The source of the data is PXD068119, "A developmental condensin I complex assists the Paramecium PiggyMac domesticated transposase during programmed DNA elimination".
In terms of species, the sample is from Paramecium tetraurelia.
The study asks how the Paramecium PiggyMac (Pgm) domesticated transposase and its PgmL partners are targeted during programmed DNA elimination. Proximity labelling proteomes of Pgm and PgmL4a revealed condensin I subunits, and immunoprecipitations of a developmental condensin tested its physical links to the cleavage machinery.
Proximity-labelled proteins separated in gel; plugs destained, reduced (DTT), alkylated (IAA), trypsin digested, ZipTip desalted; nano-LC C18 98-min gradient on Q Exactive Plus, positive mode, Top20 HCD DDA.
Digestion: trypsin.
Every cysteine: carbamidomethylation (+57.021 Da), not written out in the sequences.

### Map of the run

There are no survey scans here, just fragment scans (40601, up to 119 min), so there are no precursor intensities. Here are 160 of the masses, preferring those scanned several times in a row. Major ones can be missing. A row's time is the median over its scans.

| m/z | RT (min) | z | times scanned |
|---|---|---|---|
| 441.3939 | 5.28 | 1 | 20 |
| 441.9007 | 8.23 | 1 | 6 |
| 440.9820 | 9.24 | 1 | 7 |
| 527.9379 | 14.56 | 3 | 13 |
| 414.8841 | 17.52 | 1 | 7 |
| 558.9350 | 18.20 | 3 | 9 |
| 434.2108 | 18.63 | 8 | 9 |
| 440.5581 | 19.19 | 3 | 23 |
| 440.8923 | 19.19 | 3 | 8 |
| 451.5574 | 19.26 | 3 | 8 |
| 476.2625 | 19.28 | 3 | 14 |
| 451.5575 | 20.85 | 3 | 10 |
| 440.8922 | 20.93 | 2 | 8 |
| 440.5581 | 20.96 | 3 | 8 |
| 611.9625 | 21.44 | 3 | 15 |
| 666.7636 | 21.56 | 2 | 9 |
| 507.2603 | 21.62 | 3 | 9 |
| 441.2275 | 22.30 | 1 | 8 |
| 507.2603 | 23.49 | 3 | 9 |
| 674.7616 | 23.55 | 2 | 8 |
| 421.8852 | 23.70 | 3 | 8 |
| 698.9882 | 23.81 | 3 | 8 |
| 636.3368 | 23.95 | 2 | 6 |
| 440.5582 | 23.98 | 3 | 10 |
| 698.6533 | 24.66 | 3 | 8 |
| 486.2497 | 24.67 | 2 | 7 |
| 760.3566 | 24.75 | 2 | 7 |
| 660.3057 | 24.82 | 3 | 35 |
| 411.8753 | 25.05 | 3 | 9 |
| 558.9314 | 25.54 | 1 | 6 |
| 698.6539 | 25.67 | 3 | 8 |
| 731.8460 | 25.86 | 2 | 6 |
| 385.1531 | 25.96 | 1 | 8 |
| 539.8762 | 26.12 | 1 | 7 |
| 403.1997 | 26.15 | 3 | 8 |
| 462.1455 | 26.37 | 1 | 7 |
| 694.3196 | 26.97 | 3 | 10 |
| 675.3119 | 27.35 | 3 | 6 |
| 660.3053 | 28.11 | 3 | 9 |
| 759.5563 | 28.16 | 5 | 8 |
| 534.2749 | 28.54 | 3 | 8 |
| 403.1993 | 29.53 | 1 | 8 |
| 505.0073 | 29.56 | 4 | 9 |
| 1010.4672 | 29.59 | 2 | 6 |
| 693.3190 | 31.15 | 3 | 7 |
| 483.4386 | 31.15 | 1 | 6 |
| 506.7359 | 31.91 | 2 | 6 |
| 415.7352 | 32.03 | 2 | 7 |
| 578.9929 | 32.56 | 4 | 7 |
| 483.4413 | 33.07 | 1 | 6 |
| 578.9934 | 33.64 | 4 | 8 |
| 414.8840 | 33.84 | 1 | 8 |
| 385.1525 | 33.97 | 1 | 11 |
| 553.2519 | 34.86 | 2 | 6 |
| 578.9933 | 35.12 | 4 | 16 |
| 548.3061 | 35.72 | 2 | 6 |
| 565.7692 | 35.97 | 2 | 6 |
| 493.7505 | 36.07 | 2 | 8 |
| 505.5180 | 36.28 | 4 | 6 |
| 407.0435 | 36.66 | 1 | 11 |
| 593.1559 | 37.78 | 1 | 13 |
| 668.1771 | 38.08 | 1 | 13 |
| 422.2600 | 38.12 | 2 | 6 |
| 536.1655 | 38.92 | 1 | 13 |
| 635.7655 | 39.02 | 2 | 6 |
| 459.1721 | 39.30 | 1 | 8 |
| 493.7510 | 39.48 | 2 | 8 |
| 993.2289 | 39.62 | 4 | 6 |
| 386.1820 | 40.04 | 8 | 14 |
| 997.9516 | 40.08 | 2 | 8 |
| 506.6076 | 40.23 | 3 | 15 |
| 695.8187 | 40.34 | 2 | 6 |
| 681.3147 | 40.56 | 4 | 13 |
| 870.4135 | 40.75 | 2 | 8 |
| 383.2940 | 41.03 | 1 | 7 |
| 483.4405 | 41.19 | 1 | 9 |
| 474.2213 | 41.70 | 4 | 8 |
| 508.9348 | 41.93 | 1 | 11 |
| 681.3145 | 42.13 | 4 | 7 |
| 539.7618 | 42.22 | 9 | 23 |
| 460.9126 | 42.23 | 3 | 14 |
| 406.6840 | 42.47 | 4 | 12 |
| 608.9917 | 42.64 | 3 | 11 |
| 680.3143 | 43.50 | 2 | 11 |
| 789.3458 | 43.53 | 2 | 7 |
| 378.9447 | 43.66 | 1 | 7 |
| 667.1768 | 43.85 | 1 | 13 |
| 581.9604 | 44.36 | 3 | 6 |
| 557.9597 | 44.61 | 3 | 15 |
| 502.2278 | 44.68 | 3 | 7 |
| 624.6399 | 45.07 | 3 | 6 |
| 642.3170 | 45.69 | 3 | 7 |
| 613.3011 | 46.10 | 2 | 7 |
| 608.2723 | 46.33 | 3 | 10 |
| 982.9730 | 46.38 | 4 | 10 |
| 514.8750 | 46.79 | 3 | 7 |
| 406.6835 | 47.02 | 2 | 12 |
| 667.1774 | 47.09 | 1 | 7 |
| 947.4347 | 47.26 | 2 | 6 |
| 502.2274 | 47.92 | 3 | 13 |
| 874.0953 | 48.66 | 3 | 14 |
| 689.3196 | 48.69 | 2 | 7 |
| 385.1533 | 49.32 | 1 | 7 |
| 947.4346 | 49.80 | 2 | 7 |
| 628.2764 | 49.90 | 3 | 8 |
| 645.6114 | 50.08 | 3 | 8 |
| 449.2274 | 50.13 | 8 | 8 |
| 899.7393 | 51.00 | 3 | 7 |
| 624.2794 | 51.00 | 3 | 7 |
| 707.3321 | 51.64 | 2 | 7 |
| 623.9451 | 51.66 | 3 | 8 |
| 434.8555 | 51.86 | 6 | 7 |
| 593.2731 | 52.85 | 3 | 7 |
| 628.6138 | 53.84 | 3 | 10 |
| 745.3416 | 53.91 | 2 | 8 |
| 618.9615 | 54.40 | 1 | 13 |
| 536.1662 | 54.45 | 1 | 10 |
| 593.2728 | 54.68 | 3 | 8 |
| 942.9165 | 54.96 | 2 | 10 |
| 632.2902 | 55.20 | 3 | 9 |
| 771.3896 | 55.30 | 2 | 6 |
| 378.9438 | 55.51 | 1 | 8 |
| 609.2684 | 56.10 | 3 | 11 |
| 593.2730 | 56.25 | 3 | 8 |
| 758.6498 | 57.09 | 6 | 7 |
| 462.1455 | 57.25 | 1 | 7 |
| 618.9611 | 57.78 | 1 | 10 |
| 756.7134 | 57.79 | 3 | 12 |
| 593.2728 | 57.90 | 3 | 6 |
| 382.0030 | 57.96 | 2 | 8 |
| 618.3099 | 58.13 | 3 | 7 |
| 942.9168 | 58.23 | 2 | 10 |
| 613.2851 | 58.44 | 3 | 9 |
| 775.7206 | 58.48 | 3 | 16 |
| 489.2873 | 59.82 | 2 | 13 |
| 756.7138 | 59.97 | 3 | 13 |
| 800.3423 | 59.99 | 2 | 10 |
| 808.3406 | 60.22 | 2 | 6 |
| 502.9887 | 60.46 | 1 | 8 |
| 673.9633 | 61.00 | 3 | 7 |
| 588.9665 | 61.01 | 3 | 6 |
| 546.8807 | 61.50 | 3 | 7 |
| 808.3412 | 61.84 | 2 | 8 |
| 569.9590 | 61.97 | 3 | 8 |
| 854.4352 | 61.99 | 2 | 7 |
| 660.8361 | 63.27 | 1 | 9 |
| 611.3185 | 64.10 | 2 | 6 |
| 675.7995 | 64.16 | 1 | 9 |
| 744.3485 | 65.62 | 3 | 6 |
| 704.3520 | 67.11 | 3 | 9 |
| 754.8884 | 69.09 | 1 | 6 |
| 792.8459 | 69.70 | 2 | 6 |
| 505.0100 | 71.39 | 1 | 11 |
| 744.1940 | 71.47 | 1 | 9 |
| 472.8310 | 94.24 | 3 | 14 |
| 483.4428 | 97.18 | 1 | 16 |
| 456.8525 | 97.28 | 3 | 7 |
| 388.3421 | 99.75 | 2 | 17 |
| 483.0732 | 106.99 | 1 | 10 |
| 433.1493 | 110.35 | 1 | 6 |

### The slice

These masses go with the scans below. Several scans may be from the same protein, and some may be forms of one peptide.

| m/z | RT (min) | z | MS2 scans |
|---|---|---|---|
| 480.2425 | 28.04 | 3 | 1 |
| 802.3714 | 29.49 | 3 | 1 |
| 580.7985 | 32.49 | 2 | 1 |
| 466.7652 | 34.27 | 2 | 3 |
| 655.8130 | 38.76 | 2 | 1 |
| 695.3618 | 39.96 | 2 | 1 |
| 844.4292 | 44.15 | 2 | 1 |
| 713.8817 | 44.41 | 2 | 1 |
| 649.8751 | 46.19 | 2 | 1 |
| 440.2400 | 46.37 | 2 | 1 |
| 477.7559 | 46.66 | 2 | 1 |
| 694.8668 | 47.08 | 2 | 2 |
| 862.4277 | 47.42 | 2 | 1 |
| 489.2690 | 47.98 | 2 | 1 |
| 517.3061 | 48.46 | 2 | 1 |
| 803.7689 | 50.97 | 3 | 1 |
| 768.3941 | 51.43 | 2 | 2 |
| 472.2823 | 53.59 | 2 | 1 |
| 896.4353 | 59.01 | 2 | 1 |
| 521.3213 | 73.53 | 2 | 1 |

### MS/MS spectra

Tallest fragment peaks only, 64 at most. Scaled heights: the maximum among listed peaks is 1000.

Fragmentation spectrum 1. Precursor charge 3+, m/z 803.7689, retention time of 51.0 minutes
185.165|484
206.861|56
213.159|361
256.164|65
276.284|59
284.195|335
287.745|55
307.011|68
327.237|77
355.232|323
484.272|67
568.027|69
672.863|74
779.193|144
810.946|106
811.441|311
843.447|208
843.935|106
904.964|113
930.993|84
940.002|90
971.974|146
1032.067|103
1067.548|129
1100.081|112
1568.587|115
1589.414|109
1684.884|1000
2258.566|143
Plausible peptides:
  VIAAIEQPQDVM[Oxidation]VVSSRPIGQR	about even
Source protein: Small ribosomal subunit protein uS2 (GSPATT00003885001, A0ECJ9), if the peptide is right
Explained peaks: 185.17 is a(2) | 213.16 is b(2) | 256.16 is int(IAA) | 284.20 is b(3) | 327.24 is a(4) | 355.23 is b(4) | 1684.88 is y(15)

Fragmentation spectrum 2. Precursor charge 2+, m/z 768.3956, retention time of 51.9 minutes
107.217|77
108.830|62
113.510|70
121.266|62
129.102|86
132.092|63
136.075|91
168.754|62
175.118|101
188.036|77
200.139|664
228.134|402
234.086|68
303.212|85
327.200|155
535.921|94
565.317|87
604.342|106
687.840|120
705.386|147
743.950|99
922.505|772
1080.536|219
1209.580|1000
Plausible peptides:
  NLVENNFTSISAAR	highly likely
Source protein: Alanine--tRNA ligase (GSPATT00032882001, A0BWW3)
Explained peaks: 175.12 is y(1) | 200.14 is a(2) | 228.13 is b(2) | 327.20 is b(3) | 604.34 is y(6) | 705.39 is y(7) | 1080.54 is y(10) | 1209.58 is y(11)

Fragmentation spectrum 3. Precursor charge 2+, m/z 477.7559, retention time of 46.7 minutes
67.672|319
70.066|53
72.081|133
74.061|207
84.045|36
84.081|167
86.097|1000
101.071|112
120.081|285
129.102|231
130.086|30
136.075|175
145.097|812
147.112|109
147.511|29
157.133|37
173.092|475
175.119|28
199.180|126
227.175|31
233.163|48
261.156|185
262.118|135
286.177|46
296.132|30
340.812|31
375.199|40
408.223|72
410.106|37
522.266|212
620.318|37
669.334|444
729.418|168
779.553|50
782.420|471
Plausible peptides:
  TAIFNFNK	almost certain
Source protein: Uncharacterized protein (GSPATT00023059001, A0E3L9)
Explained peaks: 74.06 is a(1) | 84.08 is K-NH3 immonium | 86.10 is L/I immonium | 120.08 is F immonium | 129.10 is y(1)-H2O | 130.09 is y(1)-NH3 | 145.10 is a(2) | 147.11 is y(1) | 173.09 is b(2) | 261.16 is y(2) | 262.12 is int(FN) | 286.18 is b(3) | 375.20 is int(IFN) | 408.22 is y(3) | 522.27 is y(4) | 669.33 is y(5) | 782.42 is y(6)

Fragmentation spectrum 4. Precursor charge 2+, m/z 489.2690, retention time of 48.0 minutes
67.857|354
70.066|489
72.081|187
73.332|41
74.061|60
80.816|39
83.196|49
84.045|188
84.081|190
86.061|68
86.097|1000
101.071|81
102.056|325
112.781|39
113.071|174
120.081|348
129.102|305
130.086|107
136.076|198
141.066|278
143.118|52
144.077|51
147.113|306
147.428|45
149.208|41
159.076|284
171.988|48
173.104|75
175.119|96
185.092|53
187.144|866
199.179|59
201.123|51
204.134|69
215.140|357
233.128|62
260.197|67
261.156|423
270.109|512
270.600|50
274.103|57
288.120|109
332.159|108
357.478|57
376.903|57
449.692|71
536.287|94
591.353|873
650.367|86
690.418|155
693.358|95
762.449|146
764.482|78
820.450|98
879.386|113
Plausible peptides:
  GTEVPSFLK	more likely than not
Source protein: Uncharacterized protein (GSPATT00008760001, A0CNF1), if the peptide is right
Explained peaks: 70.07 is P immonium | 72.08 is V immonium | 74.06 is T immonium | 84.05 is E-H2O immonium | 84.08 is K-NH3 immonium | 86.10 is L/I immonium | 102.06 is E immonium | 120.08 is F immonium | 129.10 is y(1)-H2O | 130.09 is y(1)-NH3 | 141.07 is b(2)-H2O | 147.11 is y(1) | 159.08 is b(2) | 185.09 is int(PS) | 260.20 is y(2) | 270.11 is b(3)-H2O | 288.12 is b(3) | 332.16 is int(PSF) | 591.35 is y(5) | 690.42 is y(6)

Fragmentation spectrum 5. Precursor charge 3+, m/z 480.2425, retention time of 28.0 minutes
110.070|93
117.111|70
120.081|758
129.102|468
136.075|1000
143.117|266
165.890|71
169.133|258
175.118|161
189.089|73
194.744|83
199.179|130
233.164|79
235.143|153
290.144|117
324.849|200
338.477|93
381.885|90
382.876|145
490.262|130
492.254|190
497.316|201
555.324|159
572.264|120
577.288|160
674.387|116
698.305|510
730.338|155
Plausible peptides:
  KNQLAFCSTVDR	highly likely
Source protein: PAZ and PIWI domain protein (GSPATT00021895001, A0E0B0)
Explained peaks: 120.08 is F immonium | 175.12 is y(1) | 290.14 is y(2) | 490.26 is y(4) | 555.32 is b(5) | 577.29 is y(5)

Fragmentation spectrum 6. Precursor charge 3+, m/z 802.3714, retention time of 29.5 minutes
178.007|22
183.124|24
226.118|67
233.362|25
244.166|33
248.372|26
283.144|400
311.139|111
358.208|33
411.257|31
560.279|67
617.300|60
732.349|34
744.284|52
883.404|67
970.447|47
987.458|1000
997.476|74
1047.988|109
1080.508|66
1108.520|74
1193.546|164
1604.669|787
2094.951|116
Plausible peptides:
  FYTGGNARPDNPQPGTCVDNPK	highly likely
Source protein: PAZ and PIWI domain protein (GSPATT00021895001, A0E0B0)
Explained peaks: 226.12 is int(PQ) | 244.17 is y(2) | 283.14 is a(2) | 311.14 is b(2) | 358.21 is y(3) | 987.46 is y(9) | 997.48 is y(19)²⁺ | 1047.99 is y(20)²⁺ | 1193.55 is b(11) | 2094.95 is y(20)

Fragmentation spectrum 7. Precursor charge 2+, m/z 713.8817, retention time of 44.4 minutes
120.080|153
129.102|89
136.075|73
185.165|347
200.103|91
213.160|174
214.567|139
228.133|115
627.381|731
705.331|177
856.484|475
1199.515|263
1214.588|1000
Plausible peptides:
  IVDDQTQPELLR	highly likely
Source protein: Importin N-terminal domain-containing protein (GSPATT00006422001, A0C556)
Explained peaks: 185.17 is a(2) | 213.16 is b(2) | 627.38 is y(5) | 856.48 is y(7) | 1214.59 is y(10)

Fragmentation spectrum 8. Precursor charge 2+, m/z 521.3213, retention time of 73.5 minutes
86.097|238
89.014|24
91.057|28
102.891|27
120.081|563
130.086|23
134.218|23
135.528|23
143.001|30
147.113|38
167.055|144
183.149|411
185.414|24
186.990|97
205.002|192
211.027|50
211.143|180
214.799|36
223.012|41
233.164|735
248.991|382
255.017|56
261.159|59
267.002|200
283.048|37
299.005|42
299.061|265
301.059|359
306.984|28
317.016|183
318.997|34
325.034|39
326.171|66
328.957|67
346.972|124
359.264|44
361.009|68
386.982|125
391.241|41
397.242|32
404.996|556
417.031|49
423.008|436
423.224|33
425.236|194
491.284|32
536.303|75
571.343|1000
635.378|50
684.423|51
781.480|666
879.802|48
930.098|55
Plausible peptides:
  FLPLPDLVK	highly likely
Source protein: PAZ and PIWI domain protein (GSPATT00021895001, A0E0B0)
Explained peaks: 86.10 is L/I immonium | 120.08 is F immonium | 130.09 is y(1)-NH3 | 147.11 is y(1) | 183.15 is int(LP-CO) | 211.14 is int(LP) | 233.16 is a(2) | 261.16 is b(2) | 326.17 is int(LPD) | 359.26 is y(3) | 391.24 is y(7)²⁺ | 423.22 is int(PLPD) | 425.24 is int(PDLV) | 536.30 is int(PLPDL) | 571.34 is y(5) | 635.38 is int(PLPDLV) | 684.42 is y(6) | 781.48 is y(7)

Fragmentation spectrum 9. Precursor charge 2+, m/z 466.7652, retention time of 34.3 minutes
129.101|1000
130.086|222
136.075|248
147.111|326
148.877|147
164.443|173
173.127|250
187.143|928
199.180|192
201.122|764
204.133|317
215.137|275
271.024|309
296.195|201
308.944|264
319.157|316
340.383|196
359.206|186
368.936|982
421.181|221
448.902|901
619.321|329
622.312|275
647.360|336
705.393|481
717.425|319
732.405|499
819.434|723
Plausible peptides:
  ISLVVCNK	almost certain
Source protein: PAZ and PIWI domain protein (GSPATT00021895001, A0E0B0)
Explained peaks: 129.10 is y(1)-H2O | 130.09 is y(1)-NH3 | 147.11 is y(1) | 173.13 is a(2) | 201.12 is b(2) | 296.20 is b(3)-H2O | 421.18 is y(3) | 619.32 is y(5) | 732.41 is y(6) | 819.43 is y(7)

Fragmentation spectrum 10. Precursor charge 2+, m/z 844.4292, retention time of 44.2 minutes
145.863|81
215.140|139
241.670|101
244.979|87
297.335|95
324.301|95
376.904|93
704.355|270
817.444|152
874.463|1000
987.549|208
Plausible peptides:
  EITNDQLGITDNQVK	highly likely
Source protein: Small ribosomal subunit protein uS2 (GSPATT00003885001, A0ECJ9)
Explained peaks: 215.14 is a(2) | 704.36 is y(6) | 817.44 is y(7) | 874.46 is y(8) | 987.55 is y(9)

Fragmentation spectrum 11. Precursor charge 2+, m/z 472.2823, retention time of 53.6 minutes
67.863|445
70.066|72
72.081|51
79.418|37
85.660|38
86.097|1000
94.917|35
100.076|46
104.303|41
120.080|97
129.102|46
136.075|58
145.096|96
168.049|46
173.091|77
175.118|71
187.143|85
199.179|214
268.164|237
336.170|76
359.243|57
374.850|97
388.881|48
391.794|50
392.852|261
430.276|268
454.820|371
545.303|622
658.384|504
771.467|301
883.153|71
Plausible peptides:
  ATIIDALAR	almost certain
Source protein: Importin N-terminal domain-containing protein (GSPATT00006422001, A0C556)
Explained peaks: 86.10 is L/I immonium | 145.10 is a(2) | 173.09 is b(2) | 175.12 is y(1) | 268.16 is b(3)-H2O | 359.24 is y(3) | 430.28 is y(4) | 545.30 is y(5) | 658.38 is y(6) | 771.47 is y(7)

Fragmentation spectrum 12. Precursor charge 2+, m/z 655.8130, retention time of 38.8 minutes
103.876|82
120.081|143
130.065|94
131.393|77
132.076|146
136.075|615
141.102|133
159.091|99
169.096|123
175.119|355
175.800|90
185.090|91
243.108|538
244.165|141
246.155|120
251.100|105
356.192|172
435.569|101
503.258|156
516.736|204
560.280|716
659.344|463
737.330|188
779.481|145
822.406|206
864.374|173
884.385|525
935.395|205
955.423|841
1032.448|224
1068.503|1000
Plausible peptides:
  NQLAFCSTVDR	almost certain
Source protein: PAZ and PIWI domain protein (GSPATT00021895001, A0E0B0)
Explained peaks: 120.08 is F immonium | 175.12 is y(1) | 243.11 is b(2) | 356.19 is b(3) | 737.33 is y(6) | 884.39 is y(7) | 955.42 is y(8) | 1068.50 is y(9)

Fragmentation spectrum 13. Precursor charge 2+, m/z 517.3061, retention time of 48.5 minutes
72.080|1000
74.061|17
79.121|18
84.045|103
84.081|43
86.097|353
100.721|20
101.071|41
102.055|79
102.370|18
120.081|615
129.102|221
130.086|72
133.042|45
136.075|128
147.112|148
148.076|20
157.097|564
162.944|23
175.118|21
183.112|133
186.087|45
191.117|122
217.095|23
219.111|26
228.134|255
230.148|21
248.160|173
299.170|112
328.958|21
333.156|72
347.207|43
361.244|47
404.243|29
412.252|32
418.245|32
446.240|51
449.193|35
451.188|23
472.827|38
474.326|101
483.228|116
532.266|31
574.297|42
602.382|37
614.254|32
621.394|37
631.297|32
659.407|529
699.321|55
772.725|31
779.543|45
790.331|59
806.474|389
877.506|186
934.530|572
Plausible peptides:
  VGAFGQLITK	almost certain
Source protein: Transmembrane protein (GSPATT00026112001, A0EEP9)
Explained peaks: 72.08 is V immonium | 74.06 is T immonium | 84.05 is Q-NH3 immonium | 84.08 is K-NH3 immonium | 86.10 is L/I immonium | 101.07 is Q immonium | 120.08 is F immonium | 129.10 is a(2) | 130.09 is y(1)-NH3 | 147.11 is y(1) | 157.10 is b(2) | 186.09 is int(GQ) | 191.12 is int(AF-CO) | 219.11 is int(AF) | 228.13 is b(3) | 230.15 is y(2)-H2O | 248.16 is y(2) | 299.17 is int(GQL) | 333.16 is int(FGQ) | 361.24 is y(3) | 412.25 is int(GQLI) | 446.24 is int(FGQL) | 474.33 is y(4) | 602.38 is y(5) | 659.41 is y(6) | 806.47 is y(7) | 877.51 is y(8) | 934.53 is y(9)

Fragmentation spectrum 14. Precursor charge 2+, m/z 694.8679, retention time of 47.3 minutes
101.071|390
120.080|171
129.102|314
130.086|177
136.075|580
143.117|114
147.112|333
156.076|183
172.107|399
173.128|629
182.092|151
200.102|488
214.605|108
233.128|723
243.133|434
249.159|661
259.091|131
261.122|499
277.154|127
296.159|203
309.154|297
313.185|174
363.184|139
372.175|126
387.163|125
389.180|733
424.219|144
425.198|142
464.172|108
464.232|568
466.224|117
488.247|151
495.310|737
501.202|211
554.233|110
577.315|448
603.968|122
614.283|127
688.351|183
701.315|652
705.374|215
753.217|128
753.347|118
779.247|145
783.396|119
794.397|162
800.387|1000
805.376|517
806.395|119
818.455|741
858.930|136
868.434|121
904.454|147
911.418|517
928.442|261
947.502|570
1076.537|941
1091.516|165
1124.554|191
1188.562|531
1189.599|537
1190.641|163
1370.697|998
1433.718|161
Plausible peptides:
  QALEELQITDTK	almost certain
Source protein: PAZ and PIWI domain protein (GSPATT00021895001, A0E0B0)
Explained peaks: 101.07 is a(1) | 129.10 is y(1)-H2O | 130.09 is y(1)-NH3 | 147.11 is y(1) | 172.11 is a(2) | 182.09 is b(2)-H2O | 200.10 is b(2) | 296.16 is b(3)-NH3 | 313.19 is b(3) | 363.18 is y(3) | 372.18 is int(LEE) | 424.22 is b(4)-H2O | 425.20 is b(4)-NH3 | 464.23 is y(4) | 577.32 is y(5) | 688.35 is y(6)-NH3 | 705.37 is y(6) | 794.40 is b(7)-H2O | 818.46 is y(7) | 947.50 is y(8) | 1076.54 is y(9)

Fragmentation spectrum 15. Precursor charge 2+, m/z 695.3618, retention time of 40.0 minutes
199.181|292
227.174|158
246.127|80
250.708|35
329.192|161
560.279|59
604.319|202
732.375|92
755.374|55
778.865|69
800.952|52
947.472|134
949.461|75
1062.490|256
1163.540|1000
Plausible peptides:
  ILTDNTQFQGPR	almost certain
Source protein: Importin N-terminal domain-containing protein (GSPATT00006422001, A0C556)
Explained peaks: 199.18 is a(2) | 227.17 is b(2) | 329.19 is y(3) | 604.32 is y(5) | 732.38 is y(6) | 947.47 is y(8) | 1062.49 is y(9) | 1163.54 is y(10)

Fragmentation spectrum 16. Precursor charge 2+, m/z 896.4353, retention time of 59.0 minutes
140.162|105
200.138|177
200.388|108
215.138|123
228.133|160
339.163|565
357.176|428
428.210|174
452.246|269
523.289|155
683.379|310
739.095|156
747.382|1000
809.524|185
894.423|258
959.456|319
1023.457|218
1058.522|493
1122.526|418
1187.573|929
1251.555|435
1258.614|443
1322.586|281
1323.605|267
Plausible peptides:
  EINLAEVEM[Oxidation]PGLM[Oxidation]SAR	highly likely
Source protein: Adenosylhomocysteinase (GSPATT00004317001, A0BCF6)
Explained peaks: 200.14 is int(IN-CO) | 215.14 is a(2) | 228.13 is int(IN) | 339.16 is b(3)-H2O | 357.18 is b(3) | 428.21 is int(NLAE) | 452.25 is b(4)-H2O | 523.29 is b(5)-H2O | 683.38 is y(7)-CH4SO | 747.38 is y(7) | 894.42 is y(8) | 959.46 is y(9)-CH4SO | 1023.46 is y(9) | 1058.52 is y(10)-CH4SO | 1122.53 is y(10) | 1187.57 is y(11)-CH4SO | 1251.56 is y(11) | 1258.61 is y(12)-CH4SO | 1322.59 is y(12)

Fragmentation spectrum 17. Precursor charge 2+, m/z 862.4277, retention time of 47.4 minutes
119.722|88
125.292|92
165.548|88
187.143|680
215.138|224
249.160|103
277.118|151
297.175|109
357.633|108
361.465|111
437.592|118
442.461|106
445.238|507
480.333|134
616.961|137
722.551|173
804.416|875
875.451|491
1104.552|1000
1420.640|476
Plausible peptides:
  TIFEETQAGTITQER	highly likely
Source protein: Obg-like ATPase 1 (GSPATT00020565001, A0DV36)
Explained peaks: 187.14 is a(2) | 215.14 is b(2) | 277.12 is int(FE) | 804.42 is y(7) | 875.45 is y(8) | 1104.55 is y(10)

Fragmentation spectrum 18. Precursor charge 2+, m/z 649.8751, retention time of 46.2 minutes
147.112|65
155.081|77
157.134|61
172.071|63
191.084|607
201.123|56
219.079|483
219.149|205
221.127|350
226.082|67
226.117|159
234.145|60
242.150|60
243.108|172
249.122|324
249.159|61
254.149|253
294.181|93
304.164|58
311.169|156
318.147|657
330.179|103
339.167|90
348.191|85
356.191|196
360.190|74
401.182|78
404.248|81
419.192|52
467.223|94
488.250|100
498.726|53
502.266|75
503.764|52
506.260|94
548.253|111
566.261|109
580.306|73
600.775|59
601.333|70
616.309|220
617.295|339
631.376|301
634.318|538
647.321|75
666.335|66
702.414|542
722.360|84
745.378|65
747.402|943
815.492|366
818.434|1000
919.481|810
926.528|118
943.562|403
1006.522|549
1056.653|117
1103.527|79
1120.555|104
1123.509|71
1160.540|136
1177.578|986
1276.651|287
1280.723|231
Plausible peptides:
  QNIQLAVQGISK	almost certain
Source protein: Importin N-terminal domain-containing protein (GSPATT00006422001, A0C556)
Explained peaks: 147.11 is y(1) | 226.08 is b(2)-NH3 | 234.15 is y(2) | 243.11 is b(2) | 339.17 is b(3)-NH3 | 356.19 is b(3) | 404.25 is y(4) | 467.22 is b(4)-NH3 | 580.31 is b(5)-NH3 | 631.38 is y(6) | 702.41 is y(7) | 815.49 is y(8) | 926.53 is y(9)-NH3 | 943.56 is y(9) | 1056.65 is y(10)

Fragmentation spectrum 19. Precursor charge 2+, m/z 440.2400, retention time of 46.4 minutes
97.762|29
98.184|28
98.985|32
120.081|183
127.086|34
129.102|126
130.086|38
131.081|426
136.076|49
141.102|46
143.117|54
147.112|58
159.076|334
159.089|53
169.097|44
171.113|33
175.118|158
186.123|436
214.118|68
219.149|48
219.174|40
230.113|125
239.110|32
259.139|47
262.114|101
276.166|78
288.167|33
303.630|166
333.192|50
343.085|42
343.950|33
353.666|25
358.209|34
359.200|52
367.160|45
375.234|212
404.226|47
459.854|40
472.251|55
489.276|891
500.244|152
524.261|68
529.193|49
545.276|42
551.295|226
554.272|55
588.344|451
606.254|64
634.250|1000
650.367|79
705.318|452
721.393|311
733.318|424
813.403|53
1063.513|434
Plausible peptides:
  SAAVFAWK	almost certain
Source protein: Adenosylhomocysteinase (GSPATT00004317001, A0BCF6)
Explained peaks: 120.08 is F immonium | 129.10 is y(1)-H2O | 130.09 is y(1)-NH3 | 131.08 is a(2) | 147.11 is y(1) | 159.08 is b(2) | 159.09 is W immonium | 230.11 is b(3) | 333.19 is y(2) | 404.23 is y(3) | 551.30 is y(4) | 650.37 is y(5) | 721.39 is y(6)

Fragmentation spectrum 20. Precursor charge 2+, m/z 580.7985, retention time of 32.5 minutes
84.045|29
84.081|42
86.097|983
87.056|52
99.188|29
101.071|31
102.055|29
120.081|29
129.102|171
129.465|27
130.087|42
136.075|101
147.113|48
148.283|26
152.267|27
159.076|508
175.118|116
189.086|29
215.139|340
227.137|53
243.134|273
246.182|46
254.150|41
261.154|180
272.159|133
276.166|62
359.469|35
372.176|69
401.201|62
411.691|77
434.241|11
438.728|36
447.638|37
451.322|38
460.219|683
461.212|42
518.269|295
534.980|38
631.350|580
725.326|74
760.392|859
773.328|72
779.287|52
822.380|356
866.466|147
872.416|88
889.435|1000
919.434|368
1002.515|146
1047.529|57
Plausible peptides:
  SALEELNQTR	almost certain
Source protein: PAZ and PIWI domain protein (GSPATT00021895001, A0E0B0)
Explained peaks: 84.05 is E-H2O immonium | 86.10 is L/I immonium | 87.06 is N immonium | 101.07 is Q immonium | 102.06 is E immonium | 159.08 is b(2) | 175.12 is y(1) | 215.14 is int(LE-CO) | 243.13 is int(LE) | 254.15 is b(3)-H2O | 272.16 is b(3) | 276.17 is y(2) | 372.18 is int(LEE) | 401.20 is b(4) | 518.27 is y(4) | 631.35 is y(5) | 760.39 is y(6) | 872.42 is y(7)-NH3 | 889.44 is y(7) | 1002.52 is y(8)

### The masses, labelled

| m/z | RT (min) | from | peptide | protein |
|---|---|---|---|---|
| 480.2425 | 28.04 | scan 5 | KNQLAFCSTVDR | PAZ and PIWI domain protein (A0E0B0) |
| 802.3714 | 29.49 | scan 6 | FYTGGNARPDNPQPGTCVDNPK | PAZ and PIWI domain protein (A0E0B0) |
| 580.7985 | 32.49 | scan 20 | SALEELNQTR | PAZ and PIWI domain protein (A0E0B0) |
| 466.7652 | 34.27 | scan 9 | ISLVVCNK | PAZ and PIWI domain protein (A0E0B0) |
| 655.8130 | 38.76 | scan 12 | NQLAFCSTVDR | PAZ and PIWI domain protein (A0E0B0) |
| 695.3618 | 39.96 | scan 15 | ILTDNTQFQGPR | Importin N-terminal domain-containing protein (A0C556) |
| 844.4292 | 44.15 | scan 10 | EITNDQLGITDNQVK | Small ribosomal subunit protein uS2 (A0ECJ9) |
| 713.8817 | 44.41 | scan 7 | IVDDQTQPELLR | Importin N-terminal domain-containing protein (A0C556) |
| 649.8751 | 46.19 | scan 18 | QNIQLAVQGISK | Importin N-terminal domain-containing protein (A0C556) |
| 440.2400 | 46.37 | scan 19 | SAAVFAWK | Adenosylhomocysteinase (A0BCF6) |
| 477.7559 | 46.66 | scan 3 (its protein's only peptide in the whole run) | TAIFNFNK | Uncharacterized protein (A0E3L9) (rests on one peptide) |
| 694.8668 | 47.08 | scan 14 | QALEELQITDTK | PAZ and PIWI domain protein (A0E0B0) |
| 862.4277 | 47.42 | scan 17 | TIFEETQAGTITQER | Obg-like ATPase 1 (A0DV36) |
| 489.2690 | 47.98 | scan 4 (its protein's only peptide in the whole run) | GTEVPSFLK (uncertain) | Uncharacterized protein (A0CNF1), if the peptide is right (rests on one peptide) |
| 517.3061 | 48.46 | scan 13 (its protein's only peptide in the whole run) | VGAFGQLITK | Transmembrane protein (A0EEP9) (rests on one peptide) |
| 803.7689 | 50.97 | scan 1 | VIAAIEQPQDVM[Oxidation]VVSSRPIGQR (uncertain) | Small ribosomal subunit protein uS2 (A0ECJ9), if the peptide is right |
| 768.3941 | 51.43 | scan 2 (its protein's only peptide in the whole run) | NLVENNFTSISAAR | Alanine--tRNA ligase (A0BWW3) (rests on one peptide) |
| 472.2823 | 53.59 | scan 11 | ATIIDALAR | Importin N-terminal domain-containing protein (A0C556) |
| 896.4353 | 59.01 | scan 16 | EINLAEVEM[Oxidation]PGLM[Oxidation]SAR | Adenosylhomocysteinase (A0BCF6) |
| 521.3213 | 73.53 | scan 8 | FLPLPDLVK | PAZ and PIWI domain protein (A0E0B0) |

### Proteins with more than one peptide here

- Scans 5, 6, 8, 9, 12, 14 and 20: 7 peptides of PAZ and PIWI domain protein (GSPATT00021895001, A0E0B0). These scans cover residues 181-190, 545-556, 622-641, 647-668 and 754-762 of its 769 residues.
- Scans 7, 11, 15 and 18: 4 peptides of Importin N-terminal domain-containing protein (GSPATT00006422001, A0C556). These scans cover residues 47-58, 94-102, 316-327 and 510-521 of its 1040 residues.
- Scans 16 and 19: 2 peptides of Adenosylhomocysteinase (GSPATT00004317001, A0BCF6). These scans cover residues 20-35 and 96-103 of its 477 residues.